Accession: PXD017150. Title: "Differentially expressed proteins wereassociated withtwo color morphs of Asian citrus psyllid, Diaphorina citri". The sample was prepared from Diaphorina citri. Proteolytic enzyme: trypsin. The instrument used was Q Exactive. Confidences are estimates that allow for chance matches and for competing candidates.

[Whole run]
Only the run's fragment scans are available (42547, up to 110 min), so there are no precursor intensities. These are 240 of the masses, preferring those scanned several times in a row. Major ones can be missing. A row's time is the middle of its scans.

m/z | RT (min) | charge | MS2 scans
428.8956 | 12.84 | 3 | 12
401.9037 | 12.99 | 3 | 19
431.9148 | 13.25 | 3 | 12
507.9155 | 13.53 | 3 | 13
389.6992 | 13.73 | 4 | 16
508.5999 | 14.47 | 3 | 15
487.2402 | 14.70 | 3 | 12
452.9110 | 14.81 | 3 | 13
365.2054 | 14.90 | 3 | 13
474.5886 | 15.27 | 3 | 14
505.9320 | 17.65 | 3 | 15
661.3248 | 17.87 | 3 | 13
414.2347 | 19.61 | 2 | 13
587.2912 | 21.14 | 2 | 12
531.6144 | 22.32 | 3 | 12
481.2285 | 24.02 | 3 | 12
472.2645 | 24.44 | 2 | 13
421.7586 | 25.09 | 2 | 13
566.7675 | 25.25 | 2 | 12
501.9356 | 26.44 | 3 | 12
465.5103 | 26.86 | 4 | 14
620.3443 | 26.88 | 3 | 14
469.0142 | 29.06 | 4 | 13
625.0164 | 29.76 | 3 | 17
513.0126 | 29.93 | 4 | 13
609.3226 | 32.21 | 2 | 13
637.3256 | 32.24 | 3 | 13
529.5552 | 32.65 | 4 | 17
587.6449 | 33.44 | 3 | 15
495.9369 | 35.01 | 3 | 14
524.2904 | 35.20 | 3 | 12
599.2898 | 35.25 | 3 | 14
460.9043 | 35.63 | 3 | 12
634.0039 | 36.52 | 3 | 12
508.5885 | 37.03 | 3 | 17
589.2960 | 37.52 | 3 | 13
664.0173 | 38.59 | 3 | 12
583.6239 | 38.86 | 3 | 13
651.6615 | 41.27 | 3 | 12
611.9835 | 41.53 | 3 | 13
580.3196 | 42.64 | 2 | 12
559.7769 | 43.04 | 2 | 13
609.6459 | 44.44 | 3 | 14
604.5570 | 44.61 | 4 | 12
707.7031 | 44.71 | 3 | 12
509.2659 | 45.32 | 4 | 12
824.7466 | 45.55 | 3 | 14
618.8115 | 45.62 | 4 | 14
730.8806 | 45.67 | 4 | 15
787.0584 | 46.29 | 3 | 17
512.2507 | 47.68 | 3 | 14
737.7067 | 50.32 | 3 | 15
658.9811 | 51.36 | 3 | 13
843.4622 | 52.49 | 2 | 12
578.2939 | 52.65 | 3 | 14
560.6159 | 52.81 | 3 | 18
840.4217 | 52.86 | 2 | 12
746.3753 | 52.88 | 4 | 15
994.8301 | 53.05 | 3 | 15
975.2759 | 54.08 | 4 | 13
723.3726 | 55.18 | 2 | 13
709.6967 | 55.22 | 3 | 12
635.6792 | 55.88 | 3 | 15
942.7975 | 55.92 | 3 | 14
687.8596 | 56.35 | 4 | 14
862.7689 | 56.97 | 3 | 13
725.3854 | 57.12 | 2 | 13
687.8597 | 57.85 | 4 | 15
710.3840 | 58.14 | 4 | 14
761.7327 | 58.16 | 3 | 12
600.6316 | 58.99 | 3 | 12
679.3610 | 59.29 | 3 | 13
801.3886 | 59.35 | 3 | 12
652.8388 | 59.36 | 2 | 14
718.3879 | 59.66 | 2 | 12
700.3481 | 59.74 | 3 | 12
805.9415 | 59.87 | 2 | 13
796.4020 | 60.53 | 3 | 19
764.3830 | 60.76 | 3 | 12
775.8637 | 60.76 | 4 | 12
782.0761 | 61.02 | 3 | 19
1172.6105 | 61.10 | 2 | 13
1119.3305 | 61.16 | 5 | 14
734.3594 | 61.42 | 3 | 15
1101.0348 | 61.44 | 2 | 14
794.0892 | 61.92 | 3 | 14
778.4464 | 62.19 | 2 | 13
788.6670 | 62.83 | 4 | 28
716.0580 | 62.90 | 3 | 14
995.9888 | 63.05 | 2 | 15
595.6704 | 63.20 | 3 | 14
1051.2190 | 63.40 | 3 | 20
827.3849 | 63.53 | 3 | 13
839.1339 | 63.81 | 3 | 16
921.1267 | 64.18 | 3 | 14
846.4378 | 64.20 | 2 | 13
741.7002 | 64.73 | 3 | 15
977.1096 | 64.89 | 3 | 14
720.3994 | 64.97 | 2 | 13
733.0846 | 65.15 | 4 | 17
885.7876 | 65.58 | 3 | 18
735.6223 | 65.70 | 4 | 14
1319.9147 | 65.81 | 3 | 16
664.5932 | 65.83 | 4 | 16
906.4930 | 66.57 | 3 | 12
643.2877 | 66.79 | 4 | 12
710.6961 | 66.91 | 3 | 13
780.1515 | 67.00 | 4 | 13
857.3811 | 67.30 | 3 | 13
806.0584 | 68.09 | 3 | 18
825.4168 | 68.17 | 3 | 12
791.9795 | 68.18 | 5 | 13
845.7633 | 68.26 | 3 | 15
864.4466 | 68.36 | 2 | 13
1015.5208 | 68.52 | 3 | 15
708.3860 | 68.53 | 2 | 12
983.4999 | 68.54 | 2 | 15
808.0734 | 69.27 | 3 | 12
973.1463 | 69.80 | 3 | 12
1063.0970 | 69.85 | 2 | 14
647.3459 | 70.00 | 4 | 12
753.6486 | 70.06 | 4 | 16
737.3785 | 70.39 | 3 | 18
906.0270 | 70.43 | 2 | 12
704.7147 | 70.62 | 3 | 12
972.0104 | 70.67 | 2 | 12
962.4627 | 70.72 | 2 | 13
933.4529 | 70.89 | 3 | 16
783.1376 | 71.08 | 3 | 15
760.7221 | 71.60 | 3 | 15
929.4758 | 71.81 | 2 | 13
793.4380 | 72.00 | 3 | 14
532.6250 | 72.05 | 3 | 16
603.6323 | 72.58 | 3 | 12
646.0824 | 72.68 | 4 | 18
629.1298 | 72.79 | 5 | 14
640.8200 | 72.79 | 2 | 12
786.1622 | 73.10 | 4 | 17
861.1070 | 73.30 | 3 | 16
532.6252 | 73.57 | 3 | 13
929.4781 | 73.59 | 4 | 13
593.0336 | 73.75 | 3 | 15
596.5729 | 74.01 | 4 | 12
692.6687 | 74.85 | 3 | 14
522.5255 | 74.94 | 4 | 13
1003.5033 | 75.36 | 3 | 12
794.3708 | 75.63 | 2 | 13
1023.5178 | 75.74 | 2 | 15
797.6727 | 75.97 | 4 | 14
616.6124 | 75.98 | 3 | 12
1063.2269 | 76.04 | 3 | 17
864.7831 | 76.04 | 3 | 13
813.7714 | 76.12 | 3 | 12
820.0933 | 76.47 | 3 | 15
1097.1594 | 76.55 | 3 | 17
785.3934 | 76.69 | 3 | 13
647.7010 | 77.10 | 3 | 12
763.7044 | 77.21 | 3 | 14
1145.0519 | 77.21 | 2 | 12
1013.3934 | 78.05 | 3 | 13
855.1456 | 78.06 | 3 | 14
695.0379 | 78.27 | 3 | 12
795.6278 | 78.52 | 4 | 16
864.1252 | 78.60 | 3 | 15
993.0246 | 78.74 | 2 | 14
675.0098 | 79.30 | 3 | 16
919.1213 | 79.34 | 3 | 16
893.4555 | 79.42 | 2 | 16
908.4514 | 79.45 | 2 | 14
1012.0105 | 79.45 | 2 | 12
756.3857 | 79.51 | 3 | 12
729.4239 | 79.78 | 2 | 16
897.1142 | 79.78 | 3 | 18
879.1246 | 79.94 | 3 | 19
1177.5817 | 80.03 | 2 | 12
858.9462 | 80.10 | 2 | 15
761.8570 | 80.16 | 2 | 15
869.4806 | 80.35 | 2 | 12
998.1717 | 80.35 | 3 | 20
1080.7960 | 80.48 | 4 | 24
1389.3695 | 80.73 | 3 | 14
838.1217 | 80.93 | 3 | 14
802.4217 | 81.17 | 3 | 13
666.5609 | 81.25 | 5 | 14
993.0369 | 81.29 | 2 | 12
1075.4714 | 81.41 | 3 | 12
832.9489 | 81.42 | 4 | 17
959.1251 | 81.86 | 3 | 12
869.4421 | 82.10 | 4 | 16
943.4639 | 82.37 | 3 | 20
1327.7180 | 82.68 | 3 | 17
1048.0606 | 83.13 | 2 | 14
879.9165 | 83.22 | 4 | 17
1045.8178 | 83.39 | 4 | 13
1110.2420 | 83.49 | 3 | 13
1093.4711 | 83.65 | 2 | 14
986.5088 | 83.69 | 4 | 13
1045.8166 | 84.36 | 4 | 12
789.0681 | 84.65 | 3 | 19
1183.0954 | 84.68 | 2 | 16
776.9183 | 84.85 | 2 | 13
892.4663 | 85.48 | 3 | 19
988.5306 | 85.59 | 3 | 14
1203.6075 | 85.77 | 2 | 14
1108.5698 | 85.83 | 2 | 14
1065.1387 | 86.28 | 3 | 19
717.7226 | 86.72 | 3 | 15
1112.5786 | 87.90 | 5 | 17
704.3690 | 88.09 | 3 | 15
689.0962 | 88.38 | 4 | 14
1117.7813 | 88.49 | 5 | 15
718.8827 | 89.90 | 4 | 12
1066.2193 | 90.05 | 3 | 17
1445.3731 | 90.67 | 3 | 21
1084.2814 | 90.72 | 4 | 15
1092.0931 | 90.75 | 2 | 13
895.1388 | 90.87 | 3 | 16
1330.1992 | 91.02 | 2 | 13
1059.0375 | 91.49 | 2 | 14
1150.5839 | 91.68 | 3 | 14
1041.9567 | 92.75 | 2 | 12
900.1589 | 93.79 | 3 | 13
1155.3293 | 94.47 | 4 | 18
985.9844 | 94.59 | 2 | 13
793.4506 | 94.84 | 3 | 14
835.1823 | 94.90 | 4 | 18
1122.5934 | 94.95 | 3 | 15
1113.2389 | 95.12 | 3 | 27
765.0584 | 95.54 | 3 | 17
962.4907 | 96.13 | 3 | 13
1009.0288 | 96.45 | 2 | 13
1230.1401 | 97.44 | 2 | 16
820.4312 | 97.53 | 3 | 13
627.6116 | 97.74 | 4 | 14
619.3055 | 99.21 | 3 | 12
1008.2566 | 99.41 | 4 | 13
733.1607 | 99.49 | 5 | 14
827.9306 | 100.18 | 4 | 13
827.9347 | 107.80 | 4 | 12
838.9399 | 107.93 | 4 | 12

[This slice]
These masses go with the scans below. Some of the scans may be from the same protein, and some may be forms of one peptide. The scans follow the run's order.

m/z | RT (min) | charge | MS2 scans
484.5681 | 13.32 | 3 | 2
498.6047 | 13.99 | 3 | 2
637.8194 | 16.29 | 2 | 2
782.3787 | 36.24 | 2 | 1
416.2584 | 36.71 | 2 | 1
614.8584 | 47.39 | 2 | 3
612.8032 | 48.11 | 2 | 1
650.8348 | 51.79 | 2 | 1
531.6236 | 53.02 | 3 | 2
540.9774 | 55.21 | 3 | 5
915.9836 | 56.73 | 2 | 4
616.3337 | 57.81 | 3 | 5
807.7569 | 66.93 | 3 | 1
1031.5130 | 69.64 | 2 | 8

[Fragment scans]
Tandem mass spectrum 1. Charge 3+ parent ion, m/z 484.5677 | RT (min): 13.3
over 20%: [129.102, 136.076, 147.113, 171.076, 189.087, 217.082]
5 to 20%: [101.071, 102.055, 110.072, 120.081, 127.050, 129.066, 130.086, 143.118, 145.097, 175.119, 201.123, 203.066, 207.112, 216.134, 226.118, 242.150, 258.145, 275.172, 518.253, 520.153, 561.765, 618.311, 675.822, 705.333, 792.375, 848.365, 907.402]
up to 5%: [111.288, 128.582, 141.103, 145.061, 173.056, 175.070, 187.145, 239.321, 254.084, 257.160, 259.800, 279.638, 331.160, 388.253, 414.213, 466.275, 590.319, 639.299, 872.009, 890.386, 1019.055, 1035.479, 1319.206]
Fragment assignments: y1 at 147.113, y2 at 275.172, y3 at 388.253, y5 at 590.319, y6 at 705.333, y7 at 792.375, y8 at 907.402, y9^2 at 518.253, y10^2 at 561.765, y11^2 at 618.311, y12^2 at 675.822, b2 at 217.082, y1-H2O at 129.102, y1-NH3 at 130.086, y2-H2O at 257.160, y2-NH3 at 258.145, y8-NH3 at 890.386, a2 at 189.087, internal-SKD at 331.160, immonium Q at 101.071
Peptide: TDISKDSDSDLQK
Estimated probability: 99%
Also possible: none close
Protein: Titin homolog (LOC103509514, A0A3Q0IYV6)

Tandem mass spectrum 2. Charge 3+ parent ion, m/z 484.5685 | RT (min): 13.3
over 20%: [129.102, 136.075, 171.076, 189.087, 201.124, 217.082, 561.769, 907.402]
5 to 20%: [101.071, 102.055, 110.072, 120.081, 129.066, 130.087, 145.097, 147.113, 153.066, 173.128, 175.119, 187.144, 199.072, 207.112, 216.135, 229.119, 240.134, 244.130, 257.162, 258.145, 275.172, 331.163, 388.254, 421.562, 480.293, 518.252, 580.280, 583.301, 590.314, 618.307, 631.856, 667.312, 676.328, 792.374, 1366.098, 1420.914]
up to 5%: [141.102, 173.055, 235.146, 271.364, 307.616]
The same precursor as scan 1 and at about the same time. Shared peaks include that scan's y2, y3, y5, y7, y8, y9^2, y10^2 and y11^2.
Fragment assignments: y1 at 147.113, y2 at 275.172, y3 at 388.254, y5 at 590.314, y7 at 792.374, y8 at 907.402, y9^2 at 518.252, y10^2 at 561.769, y11^2 at 618.307, b2 at 217.082, y1-H2O at 129.102, y1-NH3 at 130.087, y2-H2O at 257.162, y2-NH3 at 258.145, y12-NH3^2 at 667.312, b2-H2O at 199.072, a2 at 189.087, internal-SKD at 331.163, immonium Q at 101.071
Peptide: TDISKDSDSDLQK
Estimated probability: 99%
Also possible: none close
Protein: Titin homolog (LOC103509514, A0A3Q0IYV6)

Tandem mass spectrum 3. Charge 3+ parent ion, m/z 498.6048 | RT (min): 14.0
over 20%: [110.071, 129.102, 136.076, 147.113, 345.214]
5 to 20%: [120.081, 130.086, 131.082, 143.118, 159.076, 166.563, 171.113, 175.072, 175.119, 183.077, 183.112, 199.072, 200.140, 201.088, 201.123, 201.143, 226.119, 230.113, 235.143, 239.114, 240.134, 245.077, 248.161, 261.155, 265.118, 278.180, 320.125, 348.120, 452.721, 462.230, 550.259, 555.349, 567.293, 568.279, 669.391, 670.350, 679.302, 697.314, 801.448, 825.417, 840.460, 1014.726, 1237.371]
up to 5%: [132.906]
Fragment assignments: y1 at 147.113, y2 at 248.161, y3 at 345.214, y5 at 555.349, y5^2 at 278.180, y6 at 669.391, b2 at 239.114, b5 at 568.279, b6 at 697.314, b7 at 825.417, y1-H2O at 129.102, y1-NH3 at 130.086, y12-NH3^2 at 670.350, b5-H2O at 550.259, b6-H2O at 679.302, immonium H at 110.071
Peptide: HTETVEKNPLPTK
Estimated probability: 99%
Also possible: none close
Protein: Thymosin beta (LOC103524312, A0A1S4ES95)

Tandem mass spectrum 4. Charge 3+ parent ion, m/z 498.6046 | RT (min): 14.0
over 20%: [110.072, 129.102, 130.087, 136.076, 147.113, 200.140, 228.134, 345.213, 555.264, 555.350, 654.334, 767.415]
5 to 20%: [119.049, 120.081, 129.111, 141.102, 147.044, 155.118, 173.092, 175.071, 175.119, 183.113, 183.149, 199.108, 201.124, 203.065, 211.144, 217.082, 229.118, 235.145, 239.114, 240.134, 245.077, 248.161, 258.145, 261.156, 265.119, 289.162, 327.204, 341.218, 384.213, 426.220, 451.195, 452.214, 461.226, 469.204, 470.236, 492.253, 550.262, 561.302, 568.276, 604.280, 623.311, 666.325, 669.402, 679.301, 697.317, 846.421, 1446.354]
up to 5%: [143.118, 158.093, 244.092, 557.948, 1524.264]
Same precursor as scan 3 and at about the same time. The peaks in common include scan 3's b2, b5, b6, y1, y2, y3, y5 and y6.
Fragment assignments: y1 at 147.113, y2 at 248.161, y3 at 345.213, y5 at 555.350, y6 at 669.402, b2 at 239.114, b4 at 469.204, b5 at 568.276, b6 at 697.317, b8^2 at 470.236, y1-H2O at 129.102, y1-NH3 at 130.087, y3-H2O at 327.204, b4-H2O at 451.195, b5-H2O at 550.262, b6-H2O at 679.301, b8-H2O^2 at 461.226, immonium H at 110.072
Peptide: HTETVEKNPLPTK
Estimated probability: 99%
Also possible: none close
Protein: Thymosin beta (LOC103524312, A0A1S4ES95)

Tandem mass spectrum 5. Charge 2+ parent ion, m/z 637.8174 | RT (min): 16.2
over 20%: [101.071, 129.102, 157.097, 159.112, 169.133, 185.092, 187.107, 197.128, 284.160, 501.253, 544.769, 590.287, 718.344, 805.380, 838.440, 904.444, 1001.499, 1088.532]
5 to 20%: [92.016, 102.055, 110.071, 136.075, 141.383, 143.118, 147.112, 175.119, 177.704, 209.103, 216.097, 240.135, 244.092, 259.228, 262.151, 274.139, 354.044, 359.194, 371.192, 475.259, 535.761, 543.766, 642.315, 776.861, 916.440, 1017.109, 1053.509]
Fragment assignments: y1 at 175.119, y2 at 262.151, y4 at 475.259, y5 at 590.287, y6 at 718.344, y7 at 805.380, y8 at 904.444, y9 at 1001.499, y9^2 at 501.253, y10 at 1088.532, y10^2 at 544.769, b2 at 187.107, b3 at 274.139, b4 at 371.192, y10-H2O^2 at 535.761, a2 at 159.112, internal-SP-CO at 157.097, internal-PV-CO at 169.133, internal-SP at 185.092, internal-PV at 197.128, internal-SQ at 216.097, internal-QD at 244.092, internal-VSP at 284.160, immonium Q at 101.071
Peptide: SVSPVSQDNVSR
Estimated probability: 90%
Also possible: none close
Protein: Titin homolog (LOC103509514, A0A3Q0IYV6)

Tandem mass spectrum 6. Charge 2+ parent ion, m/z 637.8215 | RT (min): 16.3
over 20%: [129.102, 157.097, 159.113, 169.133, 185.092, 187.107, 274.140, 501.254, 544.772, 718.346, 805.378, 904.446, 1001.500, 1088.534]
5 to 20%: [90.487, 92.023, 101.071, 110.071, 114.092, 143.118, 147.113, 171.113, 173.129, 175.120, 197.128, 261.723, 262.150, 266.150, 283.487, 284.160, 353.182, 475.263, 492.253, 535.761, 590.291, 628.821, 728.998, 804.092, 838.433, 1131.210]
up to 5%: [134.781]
Same precursor as scan 5 and at about the same time. The peaks in common include that scan's y5, y6, y7, y8, y9, y9^2, y10 and y10^2.
Fragment assignments: y1 at 175.120, y2 at 262.150, y4 at 475.263, y5 at 590.291, y6 at 718.346, y7 at 805.378, y8 at 904.446, y9 at 1001.500, y9^2 at 501.254, y10 at 1088.534, y10^2 at 544.772, b2 at 187.107, b3 at 274.140, y9-H2O^2 at 492.253, y10-H2O^2 at 535.761, b4-H2O at 353.182, a2 at 159.113, prec-H2O^2 at 628.821, internal-SP-CO at 157.097, internal-PV-CO at 169.133, internal-SP at 185.092, internal-PV at 197.128, internal-VSP-H2O at 266.150, internal-VSP at 284.160, immonium Q at 101.071
Peptide: SVSPVSQDNVSR
Estimated probability: 99%
Also possible: none close
Protein: Titin homolog (LOC103509514, A0A3Q0IYV6)

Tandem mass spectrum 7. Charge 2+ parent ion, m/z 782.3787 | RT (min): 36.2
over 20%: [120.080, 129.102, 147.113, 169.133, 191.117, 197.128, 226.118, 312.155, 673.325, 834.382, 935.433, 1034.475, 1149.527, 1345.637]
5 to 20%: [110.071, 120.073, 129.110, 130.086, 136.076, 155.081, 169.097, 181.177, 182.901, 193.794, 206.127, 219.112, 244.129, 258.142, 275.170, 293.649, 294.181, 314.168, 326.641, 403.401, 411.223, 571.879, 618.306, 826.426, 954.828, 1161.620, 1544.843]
Fragment assignments: y1 at 147.113, y2 at 275.170, y5 at 618.306, y7 at 834.382, y8 at 935.433, y10 at 1149.527, y12 at 1345.637, y12^2 at 673.325, b2 at 219.112, y1-H2O at 129.102, y1-NH3 at 130.086, y2-NH3 at 258.142, a2 at 191.117, internal-AP at 169.097, internal-PV-CO at 169.133, internal-PV at 197.128, internal-PVD at 312.155, internal-VDV at 314.168, internal-PVDV at 411.223, immonium F at 120.080
Peptide: FAPVDVTSEEDVQK
Estimated probability: 99%
Also possible: none close
Protein: 3-hydroxyacyl-CoA dehydrogenase type-2 (LOC103511570, A0A1S3D557)

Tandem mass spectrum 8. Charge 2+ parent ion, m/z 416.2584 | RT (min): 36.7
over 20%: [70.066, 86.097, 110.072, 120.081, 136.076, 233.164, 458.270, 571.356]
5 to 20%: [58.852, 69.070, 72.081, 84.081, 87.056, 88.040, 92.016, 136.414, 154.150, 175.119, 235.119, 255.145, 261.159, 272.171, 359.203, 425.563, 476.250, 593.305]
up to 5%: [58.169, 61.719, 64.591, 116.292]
Fragment assignments: y1 at 175.119, y2 at 272.171, y3 at 359.203, y4 at 458.270, y5 at 571.356, b2 at 261.159, y2-NH3 at 255.145, a2 at 233.164, immonium P at 70.066, immonium V at 72.081, immonium L/I at 86.097, immonium F at 120.081
Peptide: LFIVSPR
Estimated probability: 95%
Also possible: none close
Protein: Uncharacterized protein LOC103514828 isoform X8 (LOC103514828, A0A3Q0J924)

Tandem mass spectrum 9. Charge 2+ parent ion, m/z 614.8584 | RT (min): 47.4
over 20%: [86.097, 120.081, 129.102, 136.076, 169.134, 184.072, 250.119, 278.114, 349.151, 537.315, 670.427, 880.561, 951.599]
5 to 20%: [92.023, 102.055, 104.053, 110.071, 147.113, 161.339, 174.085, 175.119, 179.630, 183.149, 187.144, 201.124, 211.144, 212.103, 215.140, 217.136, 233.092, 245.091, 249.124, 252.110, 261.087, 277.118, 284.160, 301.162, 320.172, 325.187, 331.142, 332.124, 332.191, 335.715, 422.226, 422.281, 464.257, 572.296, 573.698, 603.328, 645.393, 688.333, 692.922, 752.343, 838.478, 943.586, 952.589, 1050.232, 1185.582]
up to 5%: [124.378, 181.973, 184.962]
Fragment assignments: y1 at 175.119, y6 at 670.427, y6^2 at 335.715, y8 at 880.561, y9 at 951.599, b2 at 278.114, b3 at 349.151, b2-NH3 at 261.087, b3-H2O at 331.142, b3-NH3 at 332.124, a2 at 250.119, internal-PL-CO at 183.149, internal-SI at 201.124, internal-PL at 211.144, internal-PVS at 284.160, immonium L/I at 86.097, immonium Y at 136.076
Peptide: NYAPLPVSIVR
Estimated probability: 90%
Also possible: none close
Protein: Ornithine aminotransferase (LOC103507688, A0A3Q0IPS2)

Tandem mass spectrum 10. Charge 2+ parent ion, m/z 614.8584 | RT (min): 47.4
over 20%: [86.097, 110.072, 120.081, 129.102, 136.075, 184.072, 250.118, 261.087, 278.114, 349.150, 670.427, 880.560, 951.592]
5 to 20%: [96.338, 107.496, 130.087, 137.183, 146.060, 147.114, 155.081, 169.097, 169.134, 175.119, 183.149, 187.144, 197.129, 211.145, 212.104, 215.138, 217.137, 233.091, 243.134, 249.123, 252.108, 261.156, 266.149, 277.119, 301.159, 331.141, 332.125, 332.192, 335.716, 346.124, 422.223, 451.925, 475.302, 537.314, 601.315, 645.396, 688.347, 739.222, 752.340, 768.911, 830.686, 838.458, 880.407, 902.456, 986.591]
The same precursor as scan 9 and at about the same time. Shared peaks include scan 9's b2, b3, y1, y6, y6^2, y8 and y9.
Fragment assignments: y1 at 175.119, y6 at 670.427, y6^2 at 335.716, y8 at 880.560, y9 at 951.592, b2 at 278.114, b3 at 349.150, b2-NH3 at 261.087, b3-H2O at 331.141, b3-NH3 at 332.125, a2 at 250.118, internal-AP at 169.097, internal-PV-CO at 169.134, internal-PL-CO at 183.149, internal-PV at 197.129, internal-PL at 211.145, immonium L/I at 86.097, immonium Y at 136.075
Peptide: NYAPLPVSIVR
Estimated probability: 90%
Also possible: none close
Protein: Ornithine aminotransferase (LOC103507688, A0A3Q0IPS2)

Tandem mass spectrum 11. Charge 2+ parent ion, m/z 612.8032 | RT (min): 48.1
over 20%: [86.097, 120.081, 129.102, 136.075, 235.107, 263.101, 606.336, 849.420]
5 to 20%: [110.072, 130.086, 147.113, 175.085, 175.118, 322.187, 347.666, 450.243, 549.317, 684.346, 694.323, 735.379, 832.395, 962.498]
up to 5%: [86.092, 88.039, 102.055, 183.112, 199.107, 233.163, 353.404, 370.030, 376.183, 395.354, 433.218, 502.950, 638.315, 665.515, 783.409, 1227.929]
Fragment assignments: y1 at 175.118, y2 at 322.187, y3 at 450.243, y4 at 549.317, y5 at 606.336, y6 at 735.379, y7 at 849.420, y8 at 962.498, b2 at 263.101, b3 at 376.183, y3-NH3 at 433.218, y7-NH3 at 832.395, a1 at 88.039, a2 at 235.107, immonium L/I at 86.097, immonium E at 102.055, immonium F at 120.081
Peptide: DFINEGVQFR
Estimated probability: 99%
Also possible: none close
Protein: Uncharacterized protein LOC103514828 isoform X8 (LOC103514828, A0A3Q0J924)

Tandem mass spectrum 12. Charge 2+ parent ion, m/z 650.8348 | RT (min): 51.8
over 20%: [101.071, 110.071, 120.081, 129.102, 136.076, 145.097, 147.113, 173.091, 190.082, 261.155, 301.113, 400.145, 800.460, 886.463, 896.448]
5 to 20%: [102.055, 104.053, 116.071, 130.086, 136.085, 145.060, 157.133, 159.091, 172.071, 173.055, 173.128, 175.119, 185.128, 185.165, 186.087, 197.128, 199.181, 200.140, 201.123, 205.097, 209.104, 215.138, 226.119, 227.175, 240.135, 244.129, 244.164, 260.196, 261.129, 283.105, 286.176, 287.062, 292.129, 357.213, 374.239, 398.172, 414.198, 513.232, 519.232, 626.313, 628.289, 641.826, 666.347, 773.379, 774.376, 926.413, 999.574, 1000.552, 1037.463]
Fragment assignments: y1 at 147.113, y2 at 261.155, y3 at 374.239, y6 at 773.379, y7 at 886.463, b2 at 173.055, b3 at 301.113, b4 at 414.198, b8 at 926.413, y1-H2O at 129.102, y1-NH3 at 130.086, y2-NH3 at 244.129, y3-NH3 at 357.213, b3-H2O at 283.105, a2 at 145.060, internal-LC[+45.9877]H at 400.145, internal-ILC[+45.9877]H at 513.232, immonium Q at 101.071, immonium H at 110.071, y6 M+1 at 774.376
Peptide: DGQILC[+45.9877]HLINK picked at isotope +1
Estimated probability: 90%
Also possible: none close
Protein: Transgelin (LOC103518515, A0A1S3DH29)

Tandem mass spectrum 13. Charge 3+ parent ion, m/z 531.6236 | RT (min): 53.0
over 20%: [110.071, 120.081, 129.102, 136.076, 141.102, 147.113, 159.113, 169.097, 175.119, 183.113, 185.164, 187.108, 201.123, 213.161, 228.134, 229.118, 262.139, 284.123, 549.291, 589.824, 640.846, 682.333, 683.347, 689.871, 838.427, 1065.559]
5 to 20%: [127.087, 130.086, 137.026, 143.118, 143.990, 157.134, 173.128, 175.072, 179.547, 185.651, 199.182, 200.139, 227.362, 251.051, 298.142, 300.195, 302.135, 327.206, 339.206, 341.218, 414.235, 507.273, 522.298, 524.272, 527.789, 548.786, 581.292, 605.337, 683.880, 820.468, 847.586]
Fragment assignments: y1 at 147.113, y2 at 262.139, y4 at 524.272, y7 at 838.427, y9 at 1065.559, y10^2 at 589.824, b2 at 229.118, y1-H2O at 129.102, y1-NH3 at 130.086, b3-H2O at 298.142, a2 at 201.123, internal-DSV-H2O at 284.123, internal-DSV at 302.135, internal-LNI at 341.218, internal-SVLN at 414.235, immonium Y at 136.076
Peptide: LDSVLNIADKYVDK
Estimated probability: 99%
Also possible: none close
Protein: Lipid storage droplets surface-binding protein 1-like (LOC103508445, A0A3Q0IRC5)

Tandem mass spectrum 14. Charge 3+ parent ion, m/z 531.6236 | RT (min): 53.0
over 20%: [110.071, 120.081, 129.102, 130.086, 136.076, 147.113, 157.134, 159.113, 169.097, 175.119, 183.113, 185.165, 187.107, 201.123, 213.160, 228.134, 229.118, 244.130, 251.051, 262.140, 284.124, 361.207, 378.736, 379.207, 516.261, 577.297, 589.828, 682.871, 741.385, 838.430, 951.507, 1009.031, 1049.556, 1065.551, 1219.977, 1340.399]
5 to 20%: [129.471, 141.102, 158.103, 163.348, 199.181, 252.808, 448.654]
Same precursor as scan 13 and at about the same time. Recurring here: that scan's b2, y1, y2, y7, y9 and y10^2.
Fragment assignments: y1 at 147.113, y2 at 262.140, y3 at 361.207, y7 at 838.430, y8 at 951.507, y9 at 1065.551, y10^2 at 589.828, y12^2 at 682.871, b2 at 229.118, y1-H2O at 129.102, y1-NH3 at 130.086, y2-H2O at 244.130, a2 at 201.123, immonium Y at 136.076
Peptide: LDSVLNIADKYVDK
Estimated probability: 99%
Also possible: none close
Protein: Lipid storage droplets surface-binding protein 1-like (LOC103508445, A0A3Q0IRC5)

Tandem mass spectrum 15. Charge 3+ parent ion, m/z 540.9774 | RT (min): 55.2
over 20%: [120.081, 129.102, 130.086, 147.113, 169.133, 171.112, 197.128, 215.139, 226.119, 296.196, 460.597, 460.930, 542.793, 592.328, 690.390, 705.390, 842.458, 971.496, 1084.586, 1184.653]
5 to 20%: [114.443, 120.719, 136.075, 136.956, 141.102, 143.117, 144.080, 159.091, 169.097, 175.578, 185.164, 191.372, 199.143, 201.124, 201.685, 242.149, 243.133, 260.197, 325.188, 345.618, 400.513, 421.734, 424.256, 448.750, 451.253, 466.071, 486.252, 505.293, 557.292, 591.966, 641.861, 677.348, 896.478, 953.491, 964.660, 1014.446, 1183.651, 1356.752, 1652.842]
Fragment assignments: nothing assigned
Peptide: unassigned

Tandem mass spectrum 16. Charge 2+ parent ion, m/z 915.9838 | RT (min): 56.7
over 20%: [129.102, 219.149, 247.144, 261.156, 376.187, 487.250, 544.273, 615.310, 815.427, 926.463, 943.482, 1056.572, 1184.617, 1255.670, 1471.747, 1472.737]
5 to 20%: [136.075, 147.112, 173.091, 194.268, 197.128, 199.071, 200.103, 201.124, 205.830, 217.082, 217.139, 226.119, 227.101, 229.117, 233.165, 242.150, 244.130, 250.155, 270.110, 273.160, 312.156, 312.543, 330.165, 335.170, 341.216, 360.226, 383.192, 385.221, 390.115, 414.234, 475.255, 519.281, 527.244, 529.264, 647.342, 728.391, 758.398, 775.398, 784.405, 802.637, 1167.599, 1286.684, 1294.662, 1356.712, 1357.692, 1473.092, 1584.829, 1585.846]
Fragment assignments: y1 at 147.112, y2 at 261.156, y4 at 487.250, y5 at 544.273, y6 at 615.310, y7 at 728.391, y8 at 815.427, y9 at 943.482, y10 at 1056.572, y11 at 1184.617, y12 at 1255.670, y13 at 1356.712, y14 at 1471.747, y15 at 1584.829, b2 at 247.144, b3 at 360.226, b4 at 475.255, b6 at 647.342, b7 at 775.398, y1-H2O at 129.102, y2-NH3 at 244.130, y5-NH3 at 527.244, y9-NH3 at 926.463, y11-NH3 at 1167.599, y15-NH3^2 at 784.405, a2 at 219.149, internal-TA at 173.091, internal-DT-H2O at 199.071, internal-AQ at 200.103, internal-SL at 201.124, internal-DT at 217.082, internal-AGP at 226.119, internal-PE at 227.101, internal-LD at 229.117, internal-QL at 242.150, internal-LDT-H2O at 312.156, internal-LDT at 330.165, internal-FLD at 376.187, internal-TAQL at 414.234, y15 M+1 at 1585.846
Peptide: VFLDTAQLQSLAGPENK
Estimated probability: 99%
Also possible: none close
Protein: Elongation factor Ts, mitochondrial (LOC103524688, A0A1S3DVT6)

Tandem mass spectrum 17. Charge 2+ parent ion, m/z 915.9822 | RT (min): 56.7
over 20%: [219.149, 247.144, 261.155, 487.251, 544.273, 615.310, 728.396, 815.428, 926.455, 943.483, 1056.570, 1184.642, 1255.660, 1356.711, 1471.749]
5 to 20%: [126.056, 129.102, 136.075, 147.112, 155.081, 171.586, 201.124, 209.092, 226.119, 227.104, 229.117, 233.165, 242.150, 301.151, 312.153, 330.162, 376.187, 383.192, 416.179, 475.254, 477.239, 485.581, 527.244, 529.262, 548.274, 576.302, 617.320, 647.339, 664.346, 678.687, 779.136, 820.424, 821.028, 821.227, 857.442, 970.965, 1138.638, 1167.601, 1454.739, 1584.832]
The same precursor as scan 16 and at about the same time. Recurring here: scan 16's y7, y8, y9, y10, y12, y13, y14 and y15.
Fragment assignments: y1 at 147.112, y2 at 261.155, y4 at 487.251, y5 at 544.273, y6 at 615.310, y7 at 728.396, y8 at 815.428, y9 at 943.483, y10 at 1056.570, y12 at 1255.660, y13 at 1356.711, y14 at 1471.749, y15 at 1584.832, b2 at 247.144, b4 at 475.254, b5 at 576.302, b6 at 647.339, y1-H2O at 129.102, y5-NH3 at 527.244, y9-NH3 at 926.455, y11-NH3 at 1167.601, y16-H2O^2 at 857.442, a2 at 219.149, internal-GP at 155.081, internal-SL at 201.124, internal-PE-H2O at 209.092, internal-AGP at 226.119, internal-PE at 227.104, internal-LD at 229.117, internal-QL at 242.150, internal-TAQ at 301.151, internal-FLD at 376.187, internal-DTAQ at 416.179
Peptide: VFLDTAQLQSLAGPENK
Estimated probability: 99%
Also possible: none close
Protein: Elongation factor Ts, mitochondrial (LOC103524688, A0A1S3DVT6)

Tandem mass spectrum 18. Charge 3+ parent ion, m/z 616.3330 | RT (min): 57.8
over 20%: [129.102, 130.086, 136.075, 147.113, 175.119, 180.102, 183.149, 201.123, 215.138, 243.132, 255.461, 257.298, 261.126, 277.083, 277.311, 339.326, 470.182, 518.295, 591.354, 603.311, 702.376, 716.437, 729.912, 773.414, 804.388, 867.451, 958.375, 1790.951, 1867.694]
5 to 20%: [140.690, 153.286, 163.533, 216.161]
Fragment assignments: nothing assigned
Peptide: no reliable match

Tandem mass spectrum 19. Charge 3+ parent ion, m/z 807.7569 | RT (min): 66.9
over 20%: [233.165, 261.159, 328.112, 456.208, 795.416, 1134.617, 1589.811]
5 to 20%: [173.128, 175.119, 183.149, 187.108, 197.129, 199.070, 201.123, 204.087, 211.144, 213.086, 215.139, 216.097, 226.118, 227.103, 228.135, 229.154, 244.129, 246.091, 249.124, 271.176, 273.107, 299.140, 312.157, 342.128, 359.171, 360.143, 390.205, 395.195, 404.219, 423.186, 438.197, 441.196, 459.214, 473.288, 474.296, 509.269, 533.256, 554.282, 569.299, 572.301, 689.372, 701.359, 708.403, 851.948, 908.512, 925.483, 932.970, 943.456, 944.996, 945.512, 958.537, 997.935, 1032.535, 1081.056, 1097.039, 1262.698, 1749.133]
Fragment assignments: nothing assigned
Peptide: not identified

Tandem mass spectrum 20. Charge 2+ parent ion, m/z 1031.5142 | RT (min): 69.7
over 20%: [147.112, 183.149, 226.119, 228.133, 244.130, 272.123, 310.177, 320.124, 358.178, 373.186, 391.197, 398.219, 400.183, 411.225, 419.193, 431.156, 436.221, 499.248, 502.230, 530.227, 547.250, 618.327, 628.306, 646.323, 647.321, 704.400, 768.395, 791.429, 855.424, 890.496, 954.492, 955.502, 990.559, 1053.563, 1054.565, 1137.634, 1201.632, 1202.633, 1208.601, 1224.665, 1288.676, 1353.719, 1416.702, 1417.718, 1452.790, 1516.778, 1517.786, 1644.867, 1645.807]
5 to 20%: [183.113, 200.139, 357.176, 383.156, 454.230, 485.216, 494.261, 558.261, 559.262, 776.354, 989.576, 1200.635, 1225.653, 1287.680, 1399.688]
Fragment assignments: nothing assigned
Peptide: none found

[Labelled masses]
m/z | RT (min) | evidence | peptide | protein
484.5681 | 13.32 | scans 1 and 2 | TDISKDSDSDLQK | Titin homolog (A0A3Q0IYV6)
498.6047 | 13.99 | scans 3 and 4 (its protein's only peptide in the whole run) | HTETVEKNPLPTK | Thymosin beta (A0A1S4ES95) (rests on one peptide)
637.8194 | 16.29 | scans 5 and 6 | SVSPVSQDNVSR | Titin homolog (A0A3Q0IYV6)
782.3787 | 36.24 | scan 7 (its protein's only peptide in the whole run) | FAPVDVTSEEDVQK | 3-hydroxyacyl-CoA dehydrogenase type-2 (A0A1S3D557) (rests on one peptide)
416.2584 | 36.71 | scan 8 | LFIVSPR | Uncharacterized protein LOC103514828 isoform X8 (A0A3Q0J924)
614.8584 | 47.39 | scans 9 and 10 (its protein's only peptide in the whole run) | NYAPLPVSIVR | Ornithine aminotransferase (A0A3Q0IPS2) (rests on one peptide)
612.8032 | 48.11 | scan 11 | DFINEGVQFR | Uncharacterized protein LOC103514828 isoform X8 (A0A3Q0J924)
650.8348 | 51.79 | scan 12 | DGQILC[+45.9877]HLINK picked at isotope +1 | Transgelin (A0A1S3DH29)
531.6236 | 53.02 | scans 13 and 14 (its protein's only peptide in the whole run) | LDSVLNIADKYVDK | Lipid storage droplets surface-binding protein 1-like (A0A3Q0IRC5) (rests on one peptide)
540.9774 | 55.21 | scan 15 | unknown | -
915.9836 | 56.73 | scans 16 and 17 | VFLDTAQLQSLAGPENK | Elongation factor Ts, mitochondrial (A0A1S3DVT6)
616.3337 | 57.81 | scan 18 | unknown | -
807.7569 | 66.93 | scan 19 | unknown | -
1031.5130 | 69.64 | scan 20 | unknown | -

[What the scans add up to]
- Scans 1, 2, 5 and 6: 2 peptides of Titin homolog (LOC103509514, A0A3Q0IYV6). These scans cover residues 313-324 and 508-520 of its 1307 residues.
- Scans 8 and 11: 2 peptides of Uncharacterized protein LOC103514828 isoform X8 (LOC103514828, A0A3Q0J924). These scans cover residues 62-68 and 205-214 of its 304 residues.